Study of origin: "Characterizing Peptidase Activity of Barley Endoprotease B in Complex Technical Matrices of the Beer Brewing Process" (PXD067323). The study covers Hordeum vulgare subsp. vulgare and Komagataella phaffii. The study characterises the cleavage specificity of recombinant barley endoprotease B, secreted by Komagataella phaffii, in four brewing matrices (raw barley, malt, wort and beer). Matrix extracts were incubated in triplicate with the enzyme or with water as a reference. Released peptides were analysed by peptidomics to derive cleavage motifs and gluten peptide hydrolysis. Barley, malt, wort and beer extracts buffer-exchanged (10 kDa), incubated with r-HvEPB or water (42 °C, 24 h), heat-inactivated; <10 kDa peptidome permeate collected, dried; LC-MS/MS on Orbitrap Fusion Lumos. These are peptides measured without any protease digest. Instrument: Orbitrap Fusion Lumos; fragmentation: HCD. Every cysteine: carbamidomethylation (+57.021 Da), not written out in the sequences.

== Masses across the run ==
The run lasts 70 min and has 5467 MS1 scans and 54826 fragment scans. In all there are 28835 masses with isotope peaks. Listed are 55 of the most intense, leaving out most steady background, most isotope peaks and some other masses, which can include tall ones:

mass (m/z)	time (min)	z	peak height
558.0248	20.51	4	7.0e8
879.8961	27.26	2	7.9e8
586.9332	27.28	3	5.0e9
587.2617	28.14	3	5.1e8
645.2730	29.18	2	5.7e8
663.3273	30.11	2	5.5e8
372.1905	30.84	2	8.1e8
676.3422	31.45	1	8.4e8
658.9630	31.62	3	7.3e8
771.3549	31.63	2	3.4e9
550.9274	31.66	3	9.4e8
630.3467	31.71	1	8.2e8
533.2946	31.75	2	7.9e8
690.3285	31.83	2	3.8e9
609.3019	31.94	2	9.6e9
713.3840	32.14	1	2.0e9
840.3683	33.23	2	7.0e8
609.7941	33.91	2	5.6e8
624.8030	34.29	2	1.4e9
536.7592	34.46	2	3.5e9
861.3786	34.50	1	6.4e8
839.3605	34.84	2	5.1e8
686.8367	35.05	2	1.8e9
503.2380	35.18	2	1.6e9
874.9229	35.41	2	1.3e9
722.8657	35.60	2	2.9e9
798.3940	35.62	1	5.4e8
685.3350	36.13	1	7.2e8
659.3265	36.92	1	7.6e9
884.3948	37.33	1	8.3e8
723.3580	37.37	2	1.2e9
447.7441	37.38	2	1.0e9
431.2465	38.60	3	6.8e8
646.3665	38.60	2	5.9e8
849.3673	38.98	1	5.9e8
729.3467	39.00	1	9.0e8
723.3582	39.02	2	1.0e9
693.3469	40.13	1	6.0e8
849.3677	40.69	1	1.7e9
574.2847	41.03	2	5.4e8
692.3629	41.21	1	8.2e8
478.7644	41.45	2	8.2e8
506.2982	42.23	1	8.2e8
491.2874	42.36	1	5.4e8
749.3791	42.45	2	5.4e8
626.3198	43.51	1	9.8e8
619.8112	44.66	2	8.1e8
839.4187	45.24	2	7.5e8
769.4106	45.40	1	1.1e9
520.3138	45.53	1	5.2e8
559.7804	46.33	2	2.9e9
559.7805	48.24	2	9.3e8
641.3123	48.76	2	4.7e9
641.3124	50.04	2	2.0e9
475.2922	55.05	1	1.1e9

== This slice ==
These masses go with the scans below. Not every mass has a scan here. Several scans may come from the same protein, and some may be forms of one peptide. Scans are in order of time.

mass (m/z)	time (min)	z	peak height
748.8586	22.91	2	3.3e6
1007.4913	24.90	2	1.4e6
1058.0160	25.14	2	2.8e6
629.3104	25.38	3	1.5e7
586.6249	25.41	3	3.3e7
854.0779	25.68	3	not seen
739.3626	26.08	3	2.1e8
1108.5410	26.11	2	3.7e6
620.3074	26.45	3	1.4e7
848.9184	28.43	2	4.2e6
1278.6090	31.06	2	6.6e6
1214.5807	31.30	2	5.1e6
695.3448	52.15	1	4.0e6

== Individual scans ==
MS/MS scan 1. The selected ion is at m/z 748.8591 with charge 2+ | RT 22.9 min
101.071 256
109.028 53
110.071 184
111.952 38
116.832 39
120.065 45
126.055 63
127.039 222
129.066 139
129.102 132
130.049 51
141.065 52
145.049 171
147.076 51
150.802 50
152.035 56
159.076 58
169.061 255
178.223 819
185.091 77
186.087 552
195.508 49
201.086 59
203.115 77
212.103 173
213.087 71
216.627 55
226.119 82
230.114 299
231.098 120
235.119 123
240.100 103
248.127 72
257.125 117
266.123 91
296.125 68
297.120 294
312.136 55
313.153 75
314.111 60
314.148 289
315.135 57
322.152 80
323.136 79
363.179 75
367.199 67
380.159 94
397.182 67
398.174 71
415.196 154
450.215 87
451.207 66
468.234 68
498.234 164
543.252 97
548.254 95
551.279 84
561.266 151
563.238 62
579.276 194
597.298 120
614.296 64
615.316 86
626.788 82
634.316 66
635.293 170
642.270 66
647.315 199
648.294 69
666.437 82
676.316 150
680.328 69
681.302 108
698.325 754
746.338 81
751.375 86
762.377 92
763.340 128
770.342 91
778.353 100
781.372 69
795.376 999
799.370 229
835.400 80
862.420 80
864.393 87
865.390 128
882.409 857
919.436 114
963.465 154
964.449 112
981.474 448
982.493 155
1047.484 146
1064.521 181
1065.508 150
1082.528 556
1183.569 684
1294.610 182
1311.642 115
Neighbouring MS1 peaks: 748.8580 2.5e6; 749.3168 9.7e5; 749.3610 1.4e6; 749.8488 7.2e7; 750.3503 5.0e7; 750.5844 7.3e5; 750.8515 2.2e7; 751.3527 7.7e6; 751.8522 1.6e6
Proposed peptides: {"GQQTTVSPHQGQQT": "near certain"}
Source protein: Predicted protein (F2EA67, Hordeum vulgare)
Peak identities:
y1: 120.065
y2: 248.127
y5: 561.266
y6: 698.325
y7: 795.376
y8: 882.409
y9: 981.474
y10: 1082.528
y11: 1183.569
y12: 1311.642
b2: 186.087
b3: 314.148
b4: 415.196
b6: 615.316
b10: 1064.521
y2-H2O: 230.114
y2-NH3: 231.098
y5-H2O: 543.252
y6-NH3: 681.302
y7-NH3: 778.353
y8-H2O: 864.393
y8-NH3: 865.390
y9-H2O: 963.465
y9-NH3: 964.449
y10-NH3: 1065.508
y12-NH3: 1294.610
y12-H2O(2+): 647.315
b2-NH3: 169.061
b3-NH3: 297.120
b4-H2O: 397.182
b4-NH3: 398.174
b5-H2O: 498.234
b6-H2O: 597.298
b8-H2O: 781.372
b9-NH3: 919.436
b10-NH3: 1047.484
b13-H2O(2+): 680.328
internal SP: 185.091
internal PH: 235.119
internal QQ: 257.125
internal SPH: 322.152
internal PHQ: 363.179
internal SPHQ: 450.215
internal HQGQ: 451.207
internal PHQGQQ: 676.316
immonium Q: 101.071
immonium H: 110.071

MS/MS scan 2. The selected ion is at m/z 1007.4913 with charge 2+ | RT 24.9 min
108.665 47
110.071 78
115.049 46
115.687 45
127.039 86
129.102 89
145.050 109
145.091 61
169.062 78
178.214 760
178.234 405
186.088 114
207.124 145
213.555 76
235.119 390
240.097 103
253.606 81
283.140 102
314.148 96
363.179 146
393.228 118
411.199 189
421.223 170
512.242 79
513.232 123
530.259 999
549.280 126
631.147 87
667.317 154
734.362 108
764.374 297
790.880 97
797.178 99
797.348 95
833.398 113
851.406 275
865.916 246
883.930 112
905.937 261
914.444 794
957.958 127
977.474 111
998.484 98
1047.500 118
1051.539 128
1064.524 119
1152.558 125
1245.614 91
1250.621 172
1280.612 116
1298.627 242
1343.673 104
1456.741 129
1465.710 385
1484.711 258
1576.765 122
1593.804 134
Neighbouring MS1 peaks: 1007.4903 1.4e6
Proposed peptides: {"VSPHQGQQTTVSPHPGQQT": "near certain"}
Source protein: Predicted protein (F2EA67, Hordeum vulgare)
Peak identities:
y5: 530.259
y6: 667.317
y7: 764.374
y8: 851.406
y11: 1152.558
y12: 1280.612
y14: 1465.710
y16(2+): 865.916
y17(2+): 914.444
y18(2+): 957.958
b4: 421.223
b5: 549.280
b7: 734.362
b10: 1064.524
b12: 1250.621
b14: 1484.711
b17(2+): 883.930
y5-H2O: 512.242
y5-NH3: 513.232
y8-H2O: 833.398
y15-NH3: 1576.765
y17-NH3(2+): 905.937
b10-NH3: 1047.500
a4: 393.228
a14: 1456.741
parent-H2O(2+): 998.484
internal QG: 186.088
internal PH-CO: 207.124
internal PH: 235.119
internal PGQ: 283.140
internal QGQ: 314.148
internal PHQ: 363.179
internal PGQQ: 411.199
immonium H: 110.071

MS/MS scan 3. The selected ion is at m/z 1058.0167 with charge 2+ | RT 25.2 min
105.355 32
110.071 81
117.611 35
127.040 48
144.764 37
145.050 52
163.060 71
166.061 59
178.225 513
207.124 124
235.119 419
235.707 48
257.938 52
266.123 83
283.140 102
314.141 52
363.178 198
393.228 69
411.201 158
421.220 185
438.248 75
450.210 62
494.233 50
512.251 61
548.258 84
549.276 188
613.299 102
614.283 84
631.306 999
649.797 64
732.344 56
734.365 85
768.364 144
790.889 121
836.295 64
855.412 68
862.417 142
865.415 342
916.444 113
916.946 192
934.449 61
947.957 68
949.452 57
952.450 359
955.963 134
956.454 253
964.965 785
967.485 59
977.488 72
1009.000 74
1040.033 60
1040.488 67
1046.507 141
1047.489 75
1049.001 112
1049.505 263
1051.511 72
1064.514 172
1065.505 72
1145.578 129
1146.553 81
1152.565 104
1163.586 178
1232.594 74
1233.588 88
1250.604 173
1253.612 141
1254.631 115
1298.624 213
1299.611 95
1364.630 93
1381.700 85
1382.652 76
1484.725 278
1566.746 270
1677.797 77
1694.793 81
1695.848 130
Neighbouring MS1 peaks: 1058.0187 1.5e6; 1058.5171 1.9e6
Compared with scan 2, the neutral mass is about 101.05 Da heavier. Recurring here: scan 2's b4, b5, b7, b10, b12 and b14. Shifted by that mass: that scan's y5 to 631.306 (y6 here), y6 to 768.364 (y7 here), y7 to 865.415 (y8 here), y8 to 952.450 (y9 here), y11 to 1253.612 (y12 here).
Proposed peptides: {"VSPHQGQQTTVSPHPGQQTT": "near certain"}
Source protein: Predicted protein (F2EA67, Hordeum vulgare)
Peak identities:
y6: 631.306
y7: 768.364
y8: 865.415
y9: 952.450
y10: 1051.511
y11: 1152.565
y12: 1253.612
y15: 1566.746
y16: 1694.793
y17(2+): 916.444
y18(2+): 964.965
b4: 421.220
b5: 549.276
b7: 734.365
b8: 862.417
b10: 1064.514
b11: 1163.586
b12: 1250.604
b14: 1484.725
b18(2+): 947.957
y6-H2O: 613.299
y6-NH3: 614.283
y9-H2O: 934.449
y13-NH3: 1364.630
y16-NH3: 1677.797
y18-H2O(2+): 955.963
y18-NH3(2+): 956.454
b10-H2O: 1046.507
b10-NH3: 1047.489
b11-H2O: 1145.578
b11-NH3: 1146.553
b12-H2O: 1232.594
b12-NH3: 1233.588
a4: 393.228
parent-H2O(2+): 1049.001
parent-NH3(2+): 1049.505
internal PH-CO: 207.124
internal PH: 235.119
internal HQ: 266.123
internal PGQ: 283.140
internal PHQ: 363.178
internal PGQQ: 411.201
internal SPHQ: 450.210
internal PHQGQ: 548.258
immonium H: 110.071
y17(2+) M+1: 916.946

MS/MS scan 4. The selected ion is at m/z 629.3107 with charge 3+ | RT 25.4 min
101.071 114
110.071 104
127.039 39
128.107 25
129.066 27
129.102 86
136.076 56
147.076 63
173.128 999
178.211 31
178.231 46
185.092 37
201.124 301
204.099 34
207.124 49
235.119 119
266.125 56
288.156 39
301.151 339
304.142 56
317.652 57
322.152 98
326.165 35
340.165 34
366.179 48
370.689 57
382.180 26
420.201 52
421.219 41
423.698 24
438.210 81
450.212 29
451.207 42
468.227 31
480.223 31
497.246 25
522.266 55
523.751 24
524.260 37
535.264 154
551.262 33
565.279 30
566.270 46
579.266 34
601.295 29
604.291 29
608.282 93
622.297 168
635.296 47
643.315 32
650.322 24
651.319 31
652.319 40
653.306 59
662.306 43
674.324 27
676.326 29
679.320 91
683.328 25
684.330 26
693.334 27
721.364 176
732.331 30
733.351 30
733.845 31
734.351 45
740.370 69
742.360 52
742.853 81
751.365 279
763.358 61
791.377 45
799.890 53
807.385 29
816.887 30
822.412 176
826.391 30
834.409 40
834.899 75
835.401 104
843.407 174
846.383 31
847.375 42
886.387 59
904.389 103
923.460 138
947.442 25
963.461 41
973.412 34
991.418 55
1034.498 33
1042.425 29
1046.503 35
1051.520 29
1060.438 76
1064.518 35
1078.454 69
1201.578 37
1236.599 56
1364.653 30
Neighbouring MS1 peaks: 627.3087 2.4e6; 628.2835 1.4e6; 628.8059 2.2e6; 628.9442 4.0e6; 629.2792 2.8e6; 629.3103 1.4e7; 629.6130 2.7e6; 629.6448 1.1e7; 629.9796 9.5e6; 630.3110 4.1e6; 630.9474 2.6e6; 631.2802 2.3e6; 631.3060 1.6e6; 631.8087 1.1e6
Proposed peptides: {"TVSPHQGQQTTVSPHPGQ": "near certain"}
Source protein: Predicted protein (F2EA67, Hordeum vulgare)
Peak identities:
y1: 147.076
y2: 204.099
y3: 301.151
y4: 438.210
y5: 535.264
y6: 622.297
y7: 721.364
y8: 822.412
y9: 923.460
y10: 1051.520
y12: 1236.599
y13: 1364.653
y14(2+): 751.365
y15(2+): 799.890
y16(2+): 843.407
b2: 201.124
b3: 288.156
b5: 522.266
b6: 650.322
b8: 835.401
b9: 963.461
b10: 1064.518
y1-H2O: 129.066
y4-H2O: 420.201
y6-H2O: 604.291
y10-NH3: 1034.498
y13-NH3(2+): 674.324
y14-H2O(2+): 742.360
y14-NH3(2+): 742.853
y15-NH3(2+): 791.377
y16-NH3(2+): 834.899
b10-H2O: 1046.503
b10-H2O(2+): 523.751
a2: 173.128
internal SP: 185.092
internal PH-CO: 207.124
internal PH: 235.119
internal HQ: 266.125
internal SPH-H2O: 304.142
internal SPH: 322.152
internal VSPH: 421.219
internal SPHQ: 450.212
internal HQGQ: 451.207
immonium Q: 101.071
immonium H: 110.071

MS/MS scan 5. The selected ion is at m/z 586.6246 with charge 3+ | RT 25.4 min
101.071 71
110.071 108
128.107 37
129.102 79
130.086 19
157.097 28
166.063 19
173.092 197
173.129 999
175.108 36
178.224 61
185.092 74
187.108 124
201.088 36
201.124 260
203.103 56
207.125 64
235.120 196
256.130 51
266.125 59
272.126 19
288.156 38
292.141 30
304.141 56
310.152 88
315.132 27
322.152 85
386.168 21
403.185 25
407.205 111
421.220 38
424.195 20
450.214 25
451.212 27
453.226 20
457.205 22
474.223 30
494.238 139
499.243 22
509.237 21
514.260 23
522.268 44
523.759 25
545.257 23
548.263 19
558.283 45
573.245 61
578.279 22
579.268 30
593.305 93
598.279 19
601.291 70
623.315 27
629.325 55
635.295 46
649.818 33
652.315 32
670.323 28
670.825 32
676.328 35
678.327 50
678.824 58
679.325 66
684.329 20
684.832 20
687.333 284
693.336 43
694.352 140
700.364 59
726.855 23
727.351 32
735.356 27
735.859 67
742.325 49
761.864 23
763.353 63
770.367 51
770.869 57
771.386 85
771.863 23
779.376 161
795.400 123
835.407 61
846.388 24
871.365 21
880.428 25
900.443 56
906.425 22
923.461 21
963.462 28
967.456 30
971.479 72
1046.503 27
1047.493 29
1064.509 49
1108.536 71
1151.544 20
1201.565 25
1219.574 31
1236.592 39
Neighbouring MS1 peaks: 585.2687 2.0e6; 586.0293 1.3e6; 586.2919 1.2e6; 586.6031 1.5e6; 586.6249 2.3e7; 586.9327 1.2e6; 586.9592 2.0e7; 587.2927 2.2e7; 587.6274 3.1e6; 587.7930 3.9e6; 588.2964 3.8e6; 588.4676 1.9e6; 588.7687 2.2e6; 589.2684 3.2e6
Relative to scan 4, the neutral mass is about 128.06 Da lighter. Shared peaks include that scan's b2, b3, b5, b8, b9 and b10. Shifted by that mass: that scan's y3 to 173.092 (y2 here), y4 to 310.152 (y3 here), y5 to 407.205 (y4 here), y6 to 494.238 (y5 here), y7 to 593.305 (y6 here).
Proposed peptides: {"TVSPHQGQQTTVSPHPG": "near certain"}
Source protein: Predicted protein (F2EA67, Hordeum vulgare)
Peak identities:
y2: 173.092
y3: 310.152
y4: 407.205
y5: 494.238
y6: 593.305
y7: 694.352
y8: 795.400
y9: 923.461
y11: 1108.536
y12: 1236.592
y13(2+): 687.333
y14(2+): 735.859
y15(2+): 779.376
b2: 201.124
b3: 288.156
b5: 522.268
b8: 835.407
b9: 963.462
b10: 1064.509
y3-H2O: 292.141
y9-NH3: 906.425
y9-H2O(2+): 453.226
y12-NH3: 1219.574
y13-H2O(2+): 678.327
y13-NH3(2+): 678.824
y14-H2O(2+): 726.855
y14-NH3(2+): 727.351
y15-H2O(2+): 770.367
y15-NH3(2+): 770.869
b10-H2O: 1046.503
b10-NH3: 1047.493
b10-H2O(2+): 523.759
a2: 173.129
internal SP-CO: 157.097
internal TT-CO: 175.108
internal SP: 185.092
internal VS: 187.108
internal TT: 203.103
internal PH-CO: 207.125
internal PH: 235.120
internal HQ: 266.125
internal SPH-H2O: 304.141
internal SPH: 322.152
internal VSPH: 421.220
internal PHQGQ: 548.263
immonium Q: 101.071
immonium H: 110.071
y13-NH3(2+) M+1: 679.325

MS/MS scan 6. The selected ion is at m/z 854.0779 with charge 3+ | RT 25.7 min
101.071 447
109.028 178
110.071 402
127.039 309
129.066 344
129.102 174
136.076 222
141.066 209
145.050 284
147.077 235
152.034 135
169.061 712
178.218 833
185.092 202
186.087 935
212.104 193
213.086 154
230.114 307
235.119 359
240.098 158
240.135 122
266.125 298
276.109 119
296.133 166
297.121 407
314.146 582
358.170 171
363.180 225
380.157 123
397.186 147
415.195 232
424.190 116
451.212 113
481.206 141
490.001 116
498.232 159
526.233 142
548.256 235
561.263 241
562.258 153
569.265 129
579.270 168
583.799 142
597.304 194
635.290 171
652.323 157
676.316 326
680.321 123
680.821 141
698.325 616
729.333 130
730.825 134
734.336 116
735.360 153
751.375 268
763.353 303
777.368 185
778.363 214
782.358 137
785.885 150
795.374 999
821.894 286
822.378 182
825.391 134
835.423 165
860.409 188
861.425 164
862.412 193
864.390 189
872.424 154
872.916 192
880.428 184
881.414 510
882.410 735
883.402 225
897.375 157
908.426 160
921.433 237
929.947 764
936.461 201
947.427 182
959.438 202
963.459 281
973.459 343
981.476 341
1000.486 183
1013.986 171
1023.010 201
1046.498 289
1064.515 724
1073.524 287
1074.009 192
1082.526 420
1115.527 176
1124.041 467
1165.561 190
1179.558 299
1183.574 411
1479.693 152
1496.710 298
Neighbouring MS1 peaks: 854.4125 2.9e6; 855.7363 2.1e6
Against scan 1, this peptide measures about 1063.51 Da heavier. The peaks in common include that scan's b10, y5, y6, y7, y8, y9, y10 and y11.
Proposed peptides: {"GQQTTVSPHQGQQTTVSPHQGQQT": "near certain"}
Source protein: Predicted protein (F2EA67, Hordeum vulgare)
Peak identities:
y5: 561.263
y6: 698.325
y7: 795.374
y8: 882.410
y9: 981.476
y10: 1082.526
y11: 1183.574
y14: 1496.710
y16(2+): 881.414
y17(2+): 929.947
y18(2+): 973.459
y19(2+): 1023.010
y20(2+): 1073.524
y21(2+): 1124.041
b2: 186.087
b3: 314.146
b4: 415.195
b9: 936.461
b10: 1064.515
b19(2+): 1000.486
y2-H2O: 230.114
y3-H2O: 358.170
y6-H2O: 680.321
y7-H2O: 777.368
y8-H2O: 864.390
y9-H2O: 963.459
y11-H2O: 1165.561
y14-NH3: 1479.693
y16-H2O(2+): 872.424
y16-NH3(2+): 872.916
y17-NH3(2+): 921.433
y19-H2O(2+): 1013.986
y21-NH3(2+): 1115.527
y22-NH3(2+): 1179.558
b2-NH3: 169.061
b3-H2O: 296.133
b3-NH3: 297.121
b4-H2O: 397.186
b5-H2O: 498.232
b6-H2O: 597.304
b10-H2O: 1046.498
b13-NH3(2+): 680.821
internal SP: 185.092
internal PH: 235.119
internal HQ: 266.125
internal PHQ: 363.180
internal PHQGQ: 548.256
internal PHQGQQ: 676.316
immonium Q: 101.071
immonium H: 110.071

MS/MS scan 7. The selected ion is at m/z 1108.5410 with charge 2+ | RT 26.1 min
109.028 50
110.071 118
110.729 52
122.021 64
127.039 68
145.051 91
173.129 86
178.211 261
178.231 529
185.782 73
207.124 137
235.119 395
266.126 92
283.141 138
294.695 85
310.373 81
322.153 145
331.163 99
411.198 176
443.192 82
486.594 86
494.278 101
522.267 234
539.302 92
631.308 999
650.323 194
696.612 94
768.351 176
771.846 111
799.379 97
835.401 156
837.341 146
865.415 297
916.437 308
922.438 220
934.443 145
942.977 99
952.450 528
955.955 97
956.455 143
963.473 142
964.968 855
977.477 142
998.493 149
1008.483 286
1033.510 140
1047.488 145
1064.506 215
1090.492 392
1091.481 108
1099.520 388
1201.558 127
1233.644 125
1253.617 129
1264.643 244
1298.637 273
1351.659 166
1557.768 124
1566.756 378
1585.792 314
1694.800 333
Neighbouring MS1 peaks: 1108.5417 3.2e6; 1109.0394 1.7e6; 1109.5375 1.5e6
Relative to scan 3, this peptide measures about 101.05 Da heavier. Recurring here: that scan's y7, y8, y9, y12, y15, y16, y17(2+) and y18(2+). Moved by the same mass: scan 3's b4 to 522.267 (b5 here), b5 to 650.323 (b6 here), b7 to 835.401 (b8 here), b8 to 963.473 (b9 here), b11 to 1264.643 (b12 here).
Proposed peptides: {"TVSPHQGQQTTVSPHPGQQTT": "near certain"}
Source protein: Predicted protein (F2EA67, Hordeum vulgare)
Peak identities:
y6: 631.308
y7: 768.351
y8: 865.415
y9: 952.450
y12: 1253.617
y15: 1566.756
y16: 1694.800
y17(2+): 916.437
y18(2+): 964.968
y19(2+): 1008.483
b5: 522.267
b6: 650.323
b8: 835.401
b9: 963.473
b10: 1064.506
b12: 1264.643
b13: 1351.659
b15: 1585.792
b18(2+): 934.443
b19(2+): 998.493
y3-H2O: 331.163
y10-H2O: 1033.510
y18-H2O(2+): 955.955
y18-NH3(2+): 956.455
b10-NH3: 1047.488
a2: 173.129
a15: 1557.768
parent-H2O(2+): 1099.520
internal PH-CO: 207.124
internal PH: 235.119
internal HQ: 266.126
internal PGQ: 283.141
internal SPH: 322.153
internal PGQQ: 411.198
immonium H: 110.071

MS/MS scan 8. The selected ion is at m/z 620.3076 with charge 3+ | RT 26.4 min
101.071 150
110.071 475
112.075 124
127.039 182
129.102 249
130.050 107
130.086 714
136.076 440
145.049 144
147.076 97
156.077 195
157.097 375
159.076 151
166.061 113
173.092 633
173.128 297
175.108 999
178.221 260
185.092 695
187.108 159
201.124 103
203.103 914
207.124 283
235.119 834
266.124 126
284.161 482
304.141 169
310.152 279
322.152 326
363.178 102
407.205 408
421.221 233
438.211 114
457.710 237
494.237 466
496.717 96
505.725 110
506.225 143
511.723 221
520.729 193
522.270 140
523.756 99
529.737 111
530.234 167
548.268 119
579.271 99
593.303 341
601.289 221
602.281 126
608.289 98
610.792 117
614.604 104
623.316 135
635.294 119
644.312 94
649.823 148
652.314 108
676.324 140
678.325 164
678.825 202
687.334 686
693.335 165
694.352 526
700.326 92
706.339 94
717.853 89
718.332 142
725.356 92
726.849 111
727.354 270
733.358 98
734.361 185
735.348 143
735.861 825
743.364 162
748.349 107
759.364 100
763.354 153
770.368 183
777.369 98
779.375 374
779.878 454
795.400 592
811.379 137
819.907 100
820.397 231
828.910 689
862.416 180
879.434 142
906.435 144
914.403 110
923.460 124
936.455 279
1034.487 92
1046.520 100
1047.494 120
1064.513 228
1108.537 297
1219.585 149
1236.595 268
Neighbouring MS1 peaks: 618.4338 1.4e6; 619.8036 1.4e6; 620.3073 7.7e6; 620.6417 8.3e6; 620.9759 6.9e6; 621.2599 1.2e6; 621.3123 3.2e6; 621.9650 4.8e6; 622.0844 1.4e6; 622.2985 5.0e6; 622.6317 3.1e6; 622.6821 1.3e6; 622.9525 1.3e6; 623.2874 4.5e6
Against scan 5, this peptide measures about 101.05 Da heavier. Shared peaks include that scan's y7, y8, y9, y11, y12, y13(2+), y14(2+) and y15(2+). Moved by the same mass: scan 5's b5 to 623.316 (b6 here), b8 to 936.455 (b9 here), b9 to 1064.513 (b10 here).
Proposed peptides: {"TTVSPHQGQQTTVSPHPG": "near certain"}
Source protein: Predicted protein (F2EA67, Hordeum vulgare)
Peak identities:
y2: 173.092
y3: 310.152
y4: 407.205
y5: 494.237
y6: 593.303
y7: 694.352
y8: 795.400
y9: 923.460
y11: 1108.537
y12: 1236.595
y13(2+): 687.334
y14(2+): 735.861
y15(2+): 779.375
y16(2+): 828.910
y17(2+): 879.434
b2: 203.103
b6: 623.316
b9: 936.455
b10: 1064.513
y9-NH3: 906.435
y10-NH3: 1034.487
y13-H2O(2+): 678.325
y13-NH3(2+): 678.825
y15-H2O(2+): 770.368
y16-H2O(2+): 819.907
y16-NH3(2+): 820.397
b2-H2O: 185.092
b3-H2O: 284.161
b7-H2O: 733.358
b10-NH3: 1047.494
b10-H2O(2+): 523.756
b14-H2O(2+): 717.853
a2: 175.108
internal TV-CO: 173.128
internal VS: 187.108
internal TV: 201.124
internal PH-CO: 207.124
internal PH: 235.119
internal HQ: 266.124
internal SPH-H2O: 304.141
internal SPH: 322.152
internal PHQ: 363.178
internal VSPH: 421.221
immonium Q: 101.071
immonium H: 110.071
y15(2+) M+1: 779.878

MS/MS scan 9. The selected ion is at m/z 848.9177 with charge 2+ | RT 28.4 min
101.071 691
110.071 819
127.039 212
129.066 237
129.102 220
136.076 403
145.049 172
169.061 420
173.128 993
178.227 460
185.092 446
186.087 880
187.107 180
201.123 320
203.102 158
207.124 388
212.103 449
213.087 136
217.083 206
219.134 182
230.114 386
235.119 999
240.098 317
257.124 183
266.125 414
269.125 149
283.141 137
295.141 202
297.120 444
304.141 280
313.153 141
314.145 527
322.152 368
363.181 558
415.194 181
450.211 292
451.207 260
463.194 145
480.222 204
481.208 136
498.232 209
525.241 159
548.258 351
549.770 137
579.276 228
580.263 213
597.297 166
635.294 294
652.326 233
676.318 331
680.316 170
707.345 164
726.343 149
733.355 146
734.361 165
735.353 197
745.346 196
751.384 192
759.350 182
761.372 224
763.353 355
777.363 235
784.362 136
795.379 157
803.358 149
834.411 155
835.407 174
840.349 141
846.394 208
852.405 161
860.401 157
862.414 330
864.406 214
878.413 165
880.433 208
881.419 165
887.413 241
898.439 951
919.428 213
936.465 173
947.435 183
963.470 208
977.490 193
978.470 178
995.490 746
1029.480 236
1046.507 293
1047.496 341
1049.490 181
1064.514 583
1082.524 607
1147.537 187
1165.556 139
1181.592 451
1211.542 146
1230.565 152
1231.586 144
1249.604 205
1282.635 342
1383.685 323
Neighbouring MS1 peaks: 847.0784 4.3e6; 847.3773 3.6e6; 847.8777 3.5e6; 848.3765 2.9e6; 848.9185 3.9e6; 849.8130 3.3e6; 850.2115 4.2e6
Compared with scan 1, the neutral mass is about 200.12 Da heavier. Recurring here: scan 1's b2, b3, b4 and b10. Shifted by that mass: that scan's y5 to 761.372 (y7 here), y6 to 898.439 (y8 here), y7 to 995.490 (y9 here), y8 to 1082.524 (y10 here), y9 to 1181.592 (y11 here).
Proposed peptides: {"GQQTTVSPHQGQQTTV": "near certain"}
Source protein: Predicted protein (F2EA67, Hordeum vulgare)
Peak identities:
y2: 219.134
y7: 761.372
y8: 898.439
y9: 995.490
y10: 1082.524
y11: 1181.592
y12: 1282.635
y13: 1383.685
b2: 186.087
b3: 314.145
b4: 415.194
b10: 1064.514
b12: 1249.604
y2-H2O: 201.123
y8-H2O: 880.433
y8-NH3: 881.419
y9-H2O: 977.490
y9-NH3: 978.470
b2-NH3: 169.061
b3-NH3: 297.120
b5-H2O: 498.232
b6-H2O: 597.297
b9-NH3: 919.428
b10-H2O: 1046.507
b10-NH3: 1047.496
b12-H2O: 1231.586
internal SPH-H2O: 304.141
internal SPH: 322.152
internal SPHQ: 450.211
internal HQGQ: 451.207
internal PHQGQ: 548.258
internal PHQGQQ: 676.318
immonium Q: 101.071
immonium H: 110.071

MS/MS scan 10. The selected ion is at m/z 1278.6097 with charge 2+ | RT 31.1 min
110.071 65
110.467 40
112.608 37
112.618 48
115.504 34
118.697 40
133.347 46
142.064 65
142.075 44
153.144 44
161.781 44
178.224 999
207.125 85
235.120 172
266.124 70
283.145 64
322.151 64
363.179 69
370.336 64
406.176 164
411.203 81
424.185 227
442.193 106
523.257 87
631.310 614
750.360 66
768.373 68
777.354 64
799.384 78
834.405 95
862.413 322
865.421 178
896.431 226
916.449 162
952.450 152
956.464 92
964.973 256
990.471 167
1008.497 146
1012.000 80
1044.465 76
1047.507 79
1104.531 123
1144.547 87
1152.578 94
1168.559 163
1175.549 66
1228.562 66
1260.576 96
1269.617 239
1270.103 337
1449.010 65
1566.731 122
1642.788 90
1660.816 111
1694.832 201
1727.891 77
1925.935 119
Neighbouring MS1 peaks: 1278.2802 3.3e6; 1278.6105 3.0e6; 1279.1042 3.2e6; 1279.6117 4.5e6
Relative to scan 7, the neutral mass is about 340.14 Da heavier. Recurring here: that scan's y6, y8, y9, y15, y16, y17(2+), y18(2+) and y19(2+). Moved by the same mass, divided by the ion's charge: that scan's b5 to 862.413 (b8 here), b6 to 990.471 (b9 here), b8 to 1175.549 (b11 here), b15 to 1925.935 (b18 here), b18(2+) to 1104.531 (b21(2+) here).
Proposed peptides: {"[-17.0265]-QQTTVSPHQGQQTTVSPHPGQQTT": "near certain"}
Source protein: Predicted protein (F2EA67, Hordeum vulgare)
Peak identities:
y6: 631.310
y7: 768.373
y8: 865.421
y9: 952.450
y11: 1152.578
y15: 1566.731
y16: 1694.832
y17(2+): 916.449
y18(2+): 964.973
y19(2+): 1008.497
b4: 442.193
b8: 862.413
b9: 990.471
b10: 1047.507
b11: 1175.549
b18: 1925.935
b19(2+): 1012.000
b21(2+): 1104.531
b22(2+): 1168.559
y7-H2O: 750.360
y18-NH3(2+): 956.464
b4-H2O: 424.185
b5-H2O: 523.257
parent-H2O(2+): 1269.617
parent-NH3(2+): 1270.103
internal PH-CO: 207.125
internal PH: 235.120
internal PGQ: 283.145
internal SPH: 322.151
internal PHQ: 363.179
internal PGQQ: 411.203
immonium H: 110.071

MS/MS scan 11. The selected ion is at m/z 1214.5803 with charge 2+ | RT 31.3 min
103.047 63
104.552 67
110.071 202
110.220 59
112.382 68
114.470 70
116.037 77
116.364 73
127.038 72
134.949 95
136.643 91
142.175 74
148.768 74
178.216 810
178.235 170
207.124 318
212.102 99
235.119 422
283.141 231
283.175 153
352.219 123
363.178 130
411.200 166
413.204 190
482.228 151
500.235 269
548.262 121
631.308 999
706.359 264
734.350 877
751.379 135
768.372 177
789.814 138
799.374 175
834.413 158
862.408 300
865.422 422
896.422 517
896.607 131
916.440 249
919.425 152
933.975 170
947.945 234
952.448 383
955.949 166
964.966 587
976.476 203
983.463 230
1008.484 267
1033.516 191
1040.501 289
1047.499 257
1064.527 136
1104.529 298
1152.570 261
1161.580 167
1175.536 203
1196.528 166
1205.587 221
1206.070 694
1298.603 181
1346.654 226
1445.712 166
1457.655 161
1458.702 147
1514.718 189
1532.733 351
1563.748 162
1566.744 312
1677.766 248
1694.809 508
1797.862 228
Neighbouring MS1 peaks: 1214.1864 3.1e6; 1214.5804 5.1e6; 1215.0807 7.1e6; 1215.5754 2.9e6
Against scan 10, this peptide measures about 128.06 Da lighter. The peaks in common include scan 10's y8, y9, y11, y15, y16, y17(2+), y18(2+) and y19(2+). Moved by the same mass, divided by the ion's charge: that scan's b8 to 734.350 (b7 here), b9 to 862.408 (b8 here), b11 to 1047.499 (b10 here), b18 to 1797.862 (b17 here), b21(2+) to 1040.501 (b20(2+) here).
Proposed peptides: {"[-17.0265]-QTTVSPHQGQQTTVSPHPGQQTT": "near certain"}
Source protein: Predicted protein (F2EA67, Hordeum vulgare)
Peak identities:
y6: 631.308
y7: 768.372
y8: 865.422
y9: 952.448
y11: 1152.570
y15: 1566.744
y16: 1694.809
y17(2+): 916.440
y18(2+): 964.966
y19(2+): 1008.484
b4: 413.204
b5: 500.235
b7: 734.350
b8: 862.408
b9: 919.425
b10: 1047.499
b11: 1175.536
b15: 1563.748
b17: 1797.862
b18(2+): 947.945
b19(2+): 976.476
b20(2+): 1040.501
b21(2+): 1104.529
y10-H2O: 1033.516
y16-NH3: 1677.766
y18-H2O(2+): 955.949
b5-H2O: 482.228
b14-H2O: 1458.702
a7: 706.359
a8: 834.413
parent-H2O(2+): 1205.587
parent-NH3(2+): 1206.070
internal PH-CO: 207.124
internal PH: 235.119
internal PGQ: 283.141
internal PHQ: 363.178
internal PGQQ: 411.200
internal PHQGQ: 548.262
immonium H: 110.071

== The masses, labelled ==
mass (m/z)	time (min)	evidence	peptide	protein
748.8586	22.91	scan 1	GQQTTVSPHQGQQT	Predicted protein (F2EA67)
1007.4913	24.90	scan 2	VSPHQGQQTTVSPHPGQQT	Predicted protein (F2EA67)
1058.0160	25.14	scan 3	VSPHQGQQTTVSPHPGQQTT	Predicted protein (F2EA67)
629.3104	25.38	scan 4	TVSPHQGQQTTVSPHPGQ	Predicted protein (F2EA67)
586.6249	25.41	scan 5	TVSPHQGQQTTVSPHPG	Predicted protein (F2EA67)
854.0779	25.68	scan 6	GQQTTVSPHQGQQTTVSPHQGQQT	Predicted protein (F2EA67)
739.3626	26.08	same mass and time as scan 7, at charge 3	TVSPHQGQQTTVSPHPGQQTT	Predicted protein (F2EA67)
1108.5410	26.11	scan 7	TVSPHQGQQTTVSPHPGQQTT	Predicted protein (F2EA67)
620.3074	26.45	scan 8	TTVSPHQGQQTTVSPHPG	Predicted protein (F2EA67)
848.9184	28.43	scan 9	GQQTTVSPHQGQQTTV	Predicted protein (F2EA67)
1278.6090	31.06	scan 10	[-17.0265]-QQTTVSPHQGQQTTVSPHPGQQTT	Predicted protein (F2EA67)
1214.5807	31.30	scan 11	[-17.0265]-QTTVSPHQGQQTTVSPHPGQQTT	Predicted protein (F2EA67)
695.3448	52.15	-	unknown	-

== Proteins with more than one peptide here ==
- Scans 1, 2, 3, 4, 5, 6, 7, 8, 9, 10 and 11: 11 peptides of Predicted protein (F2EA67, Hordeum vulgare). These scans cover residues 544-567 and 585-608 of its 747 residues.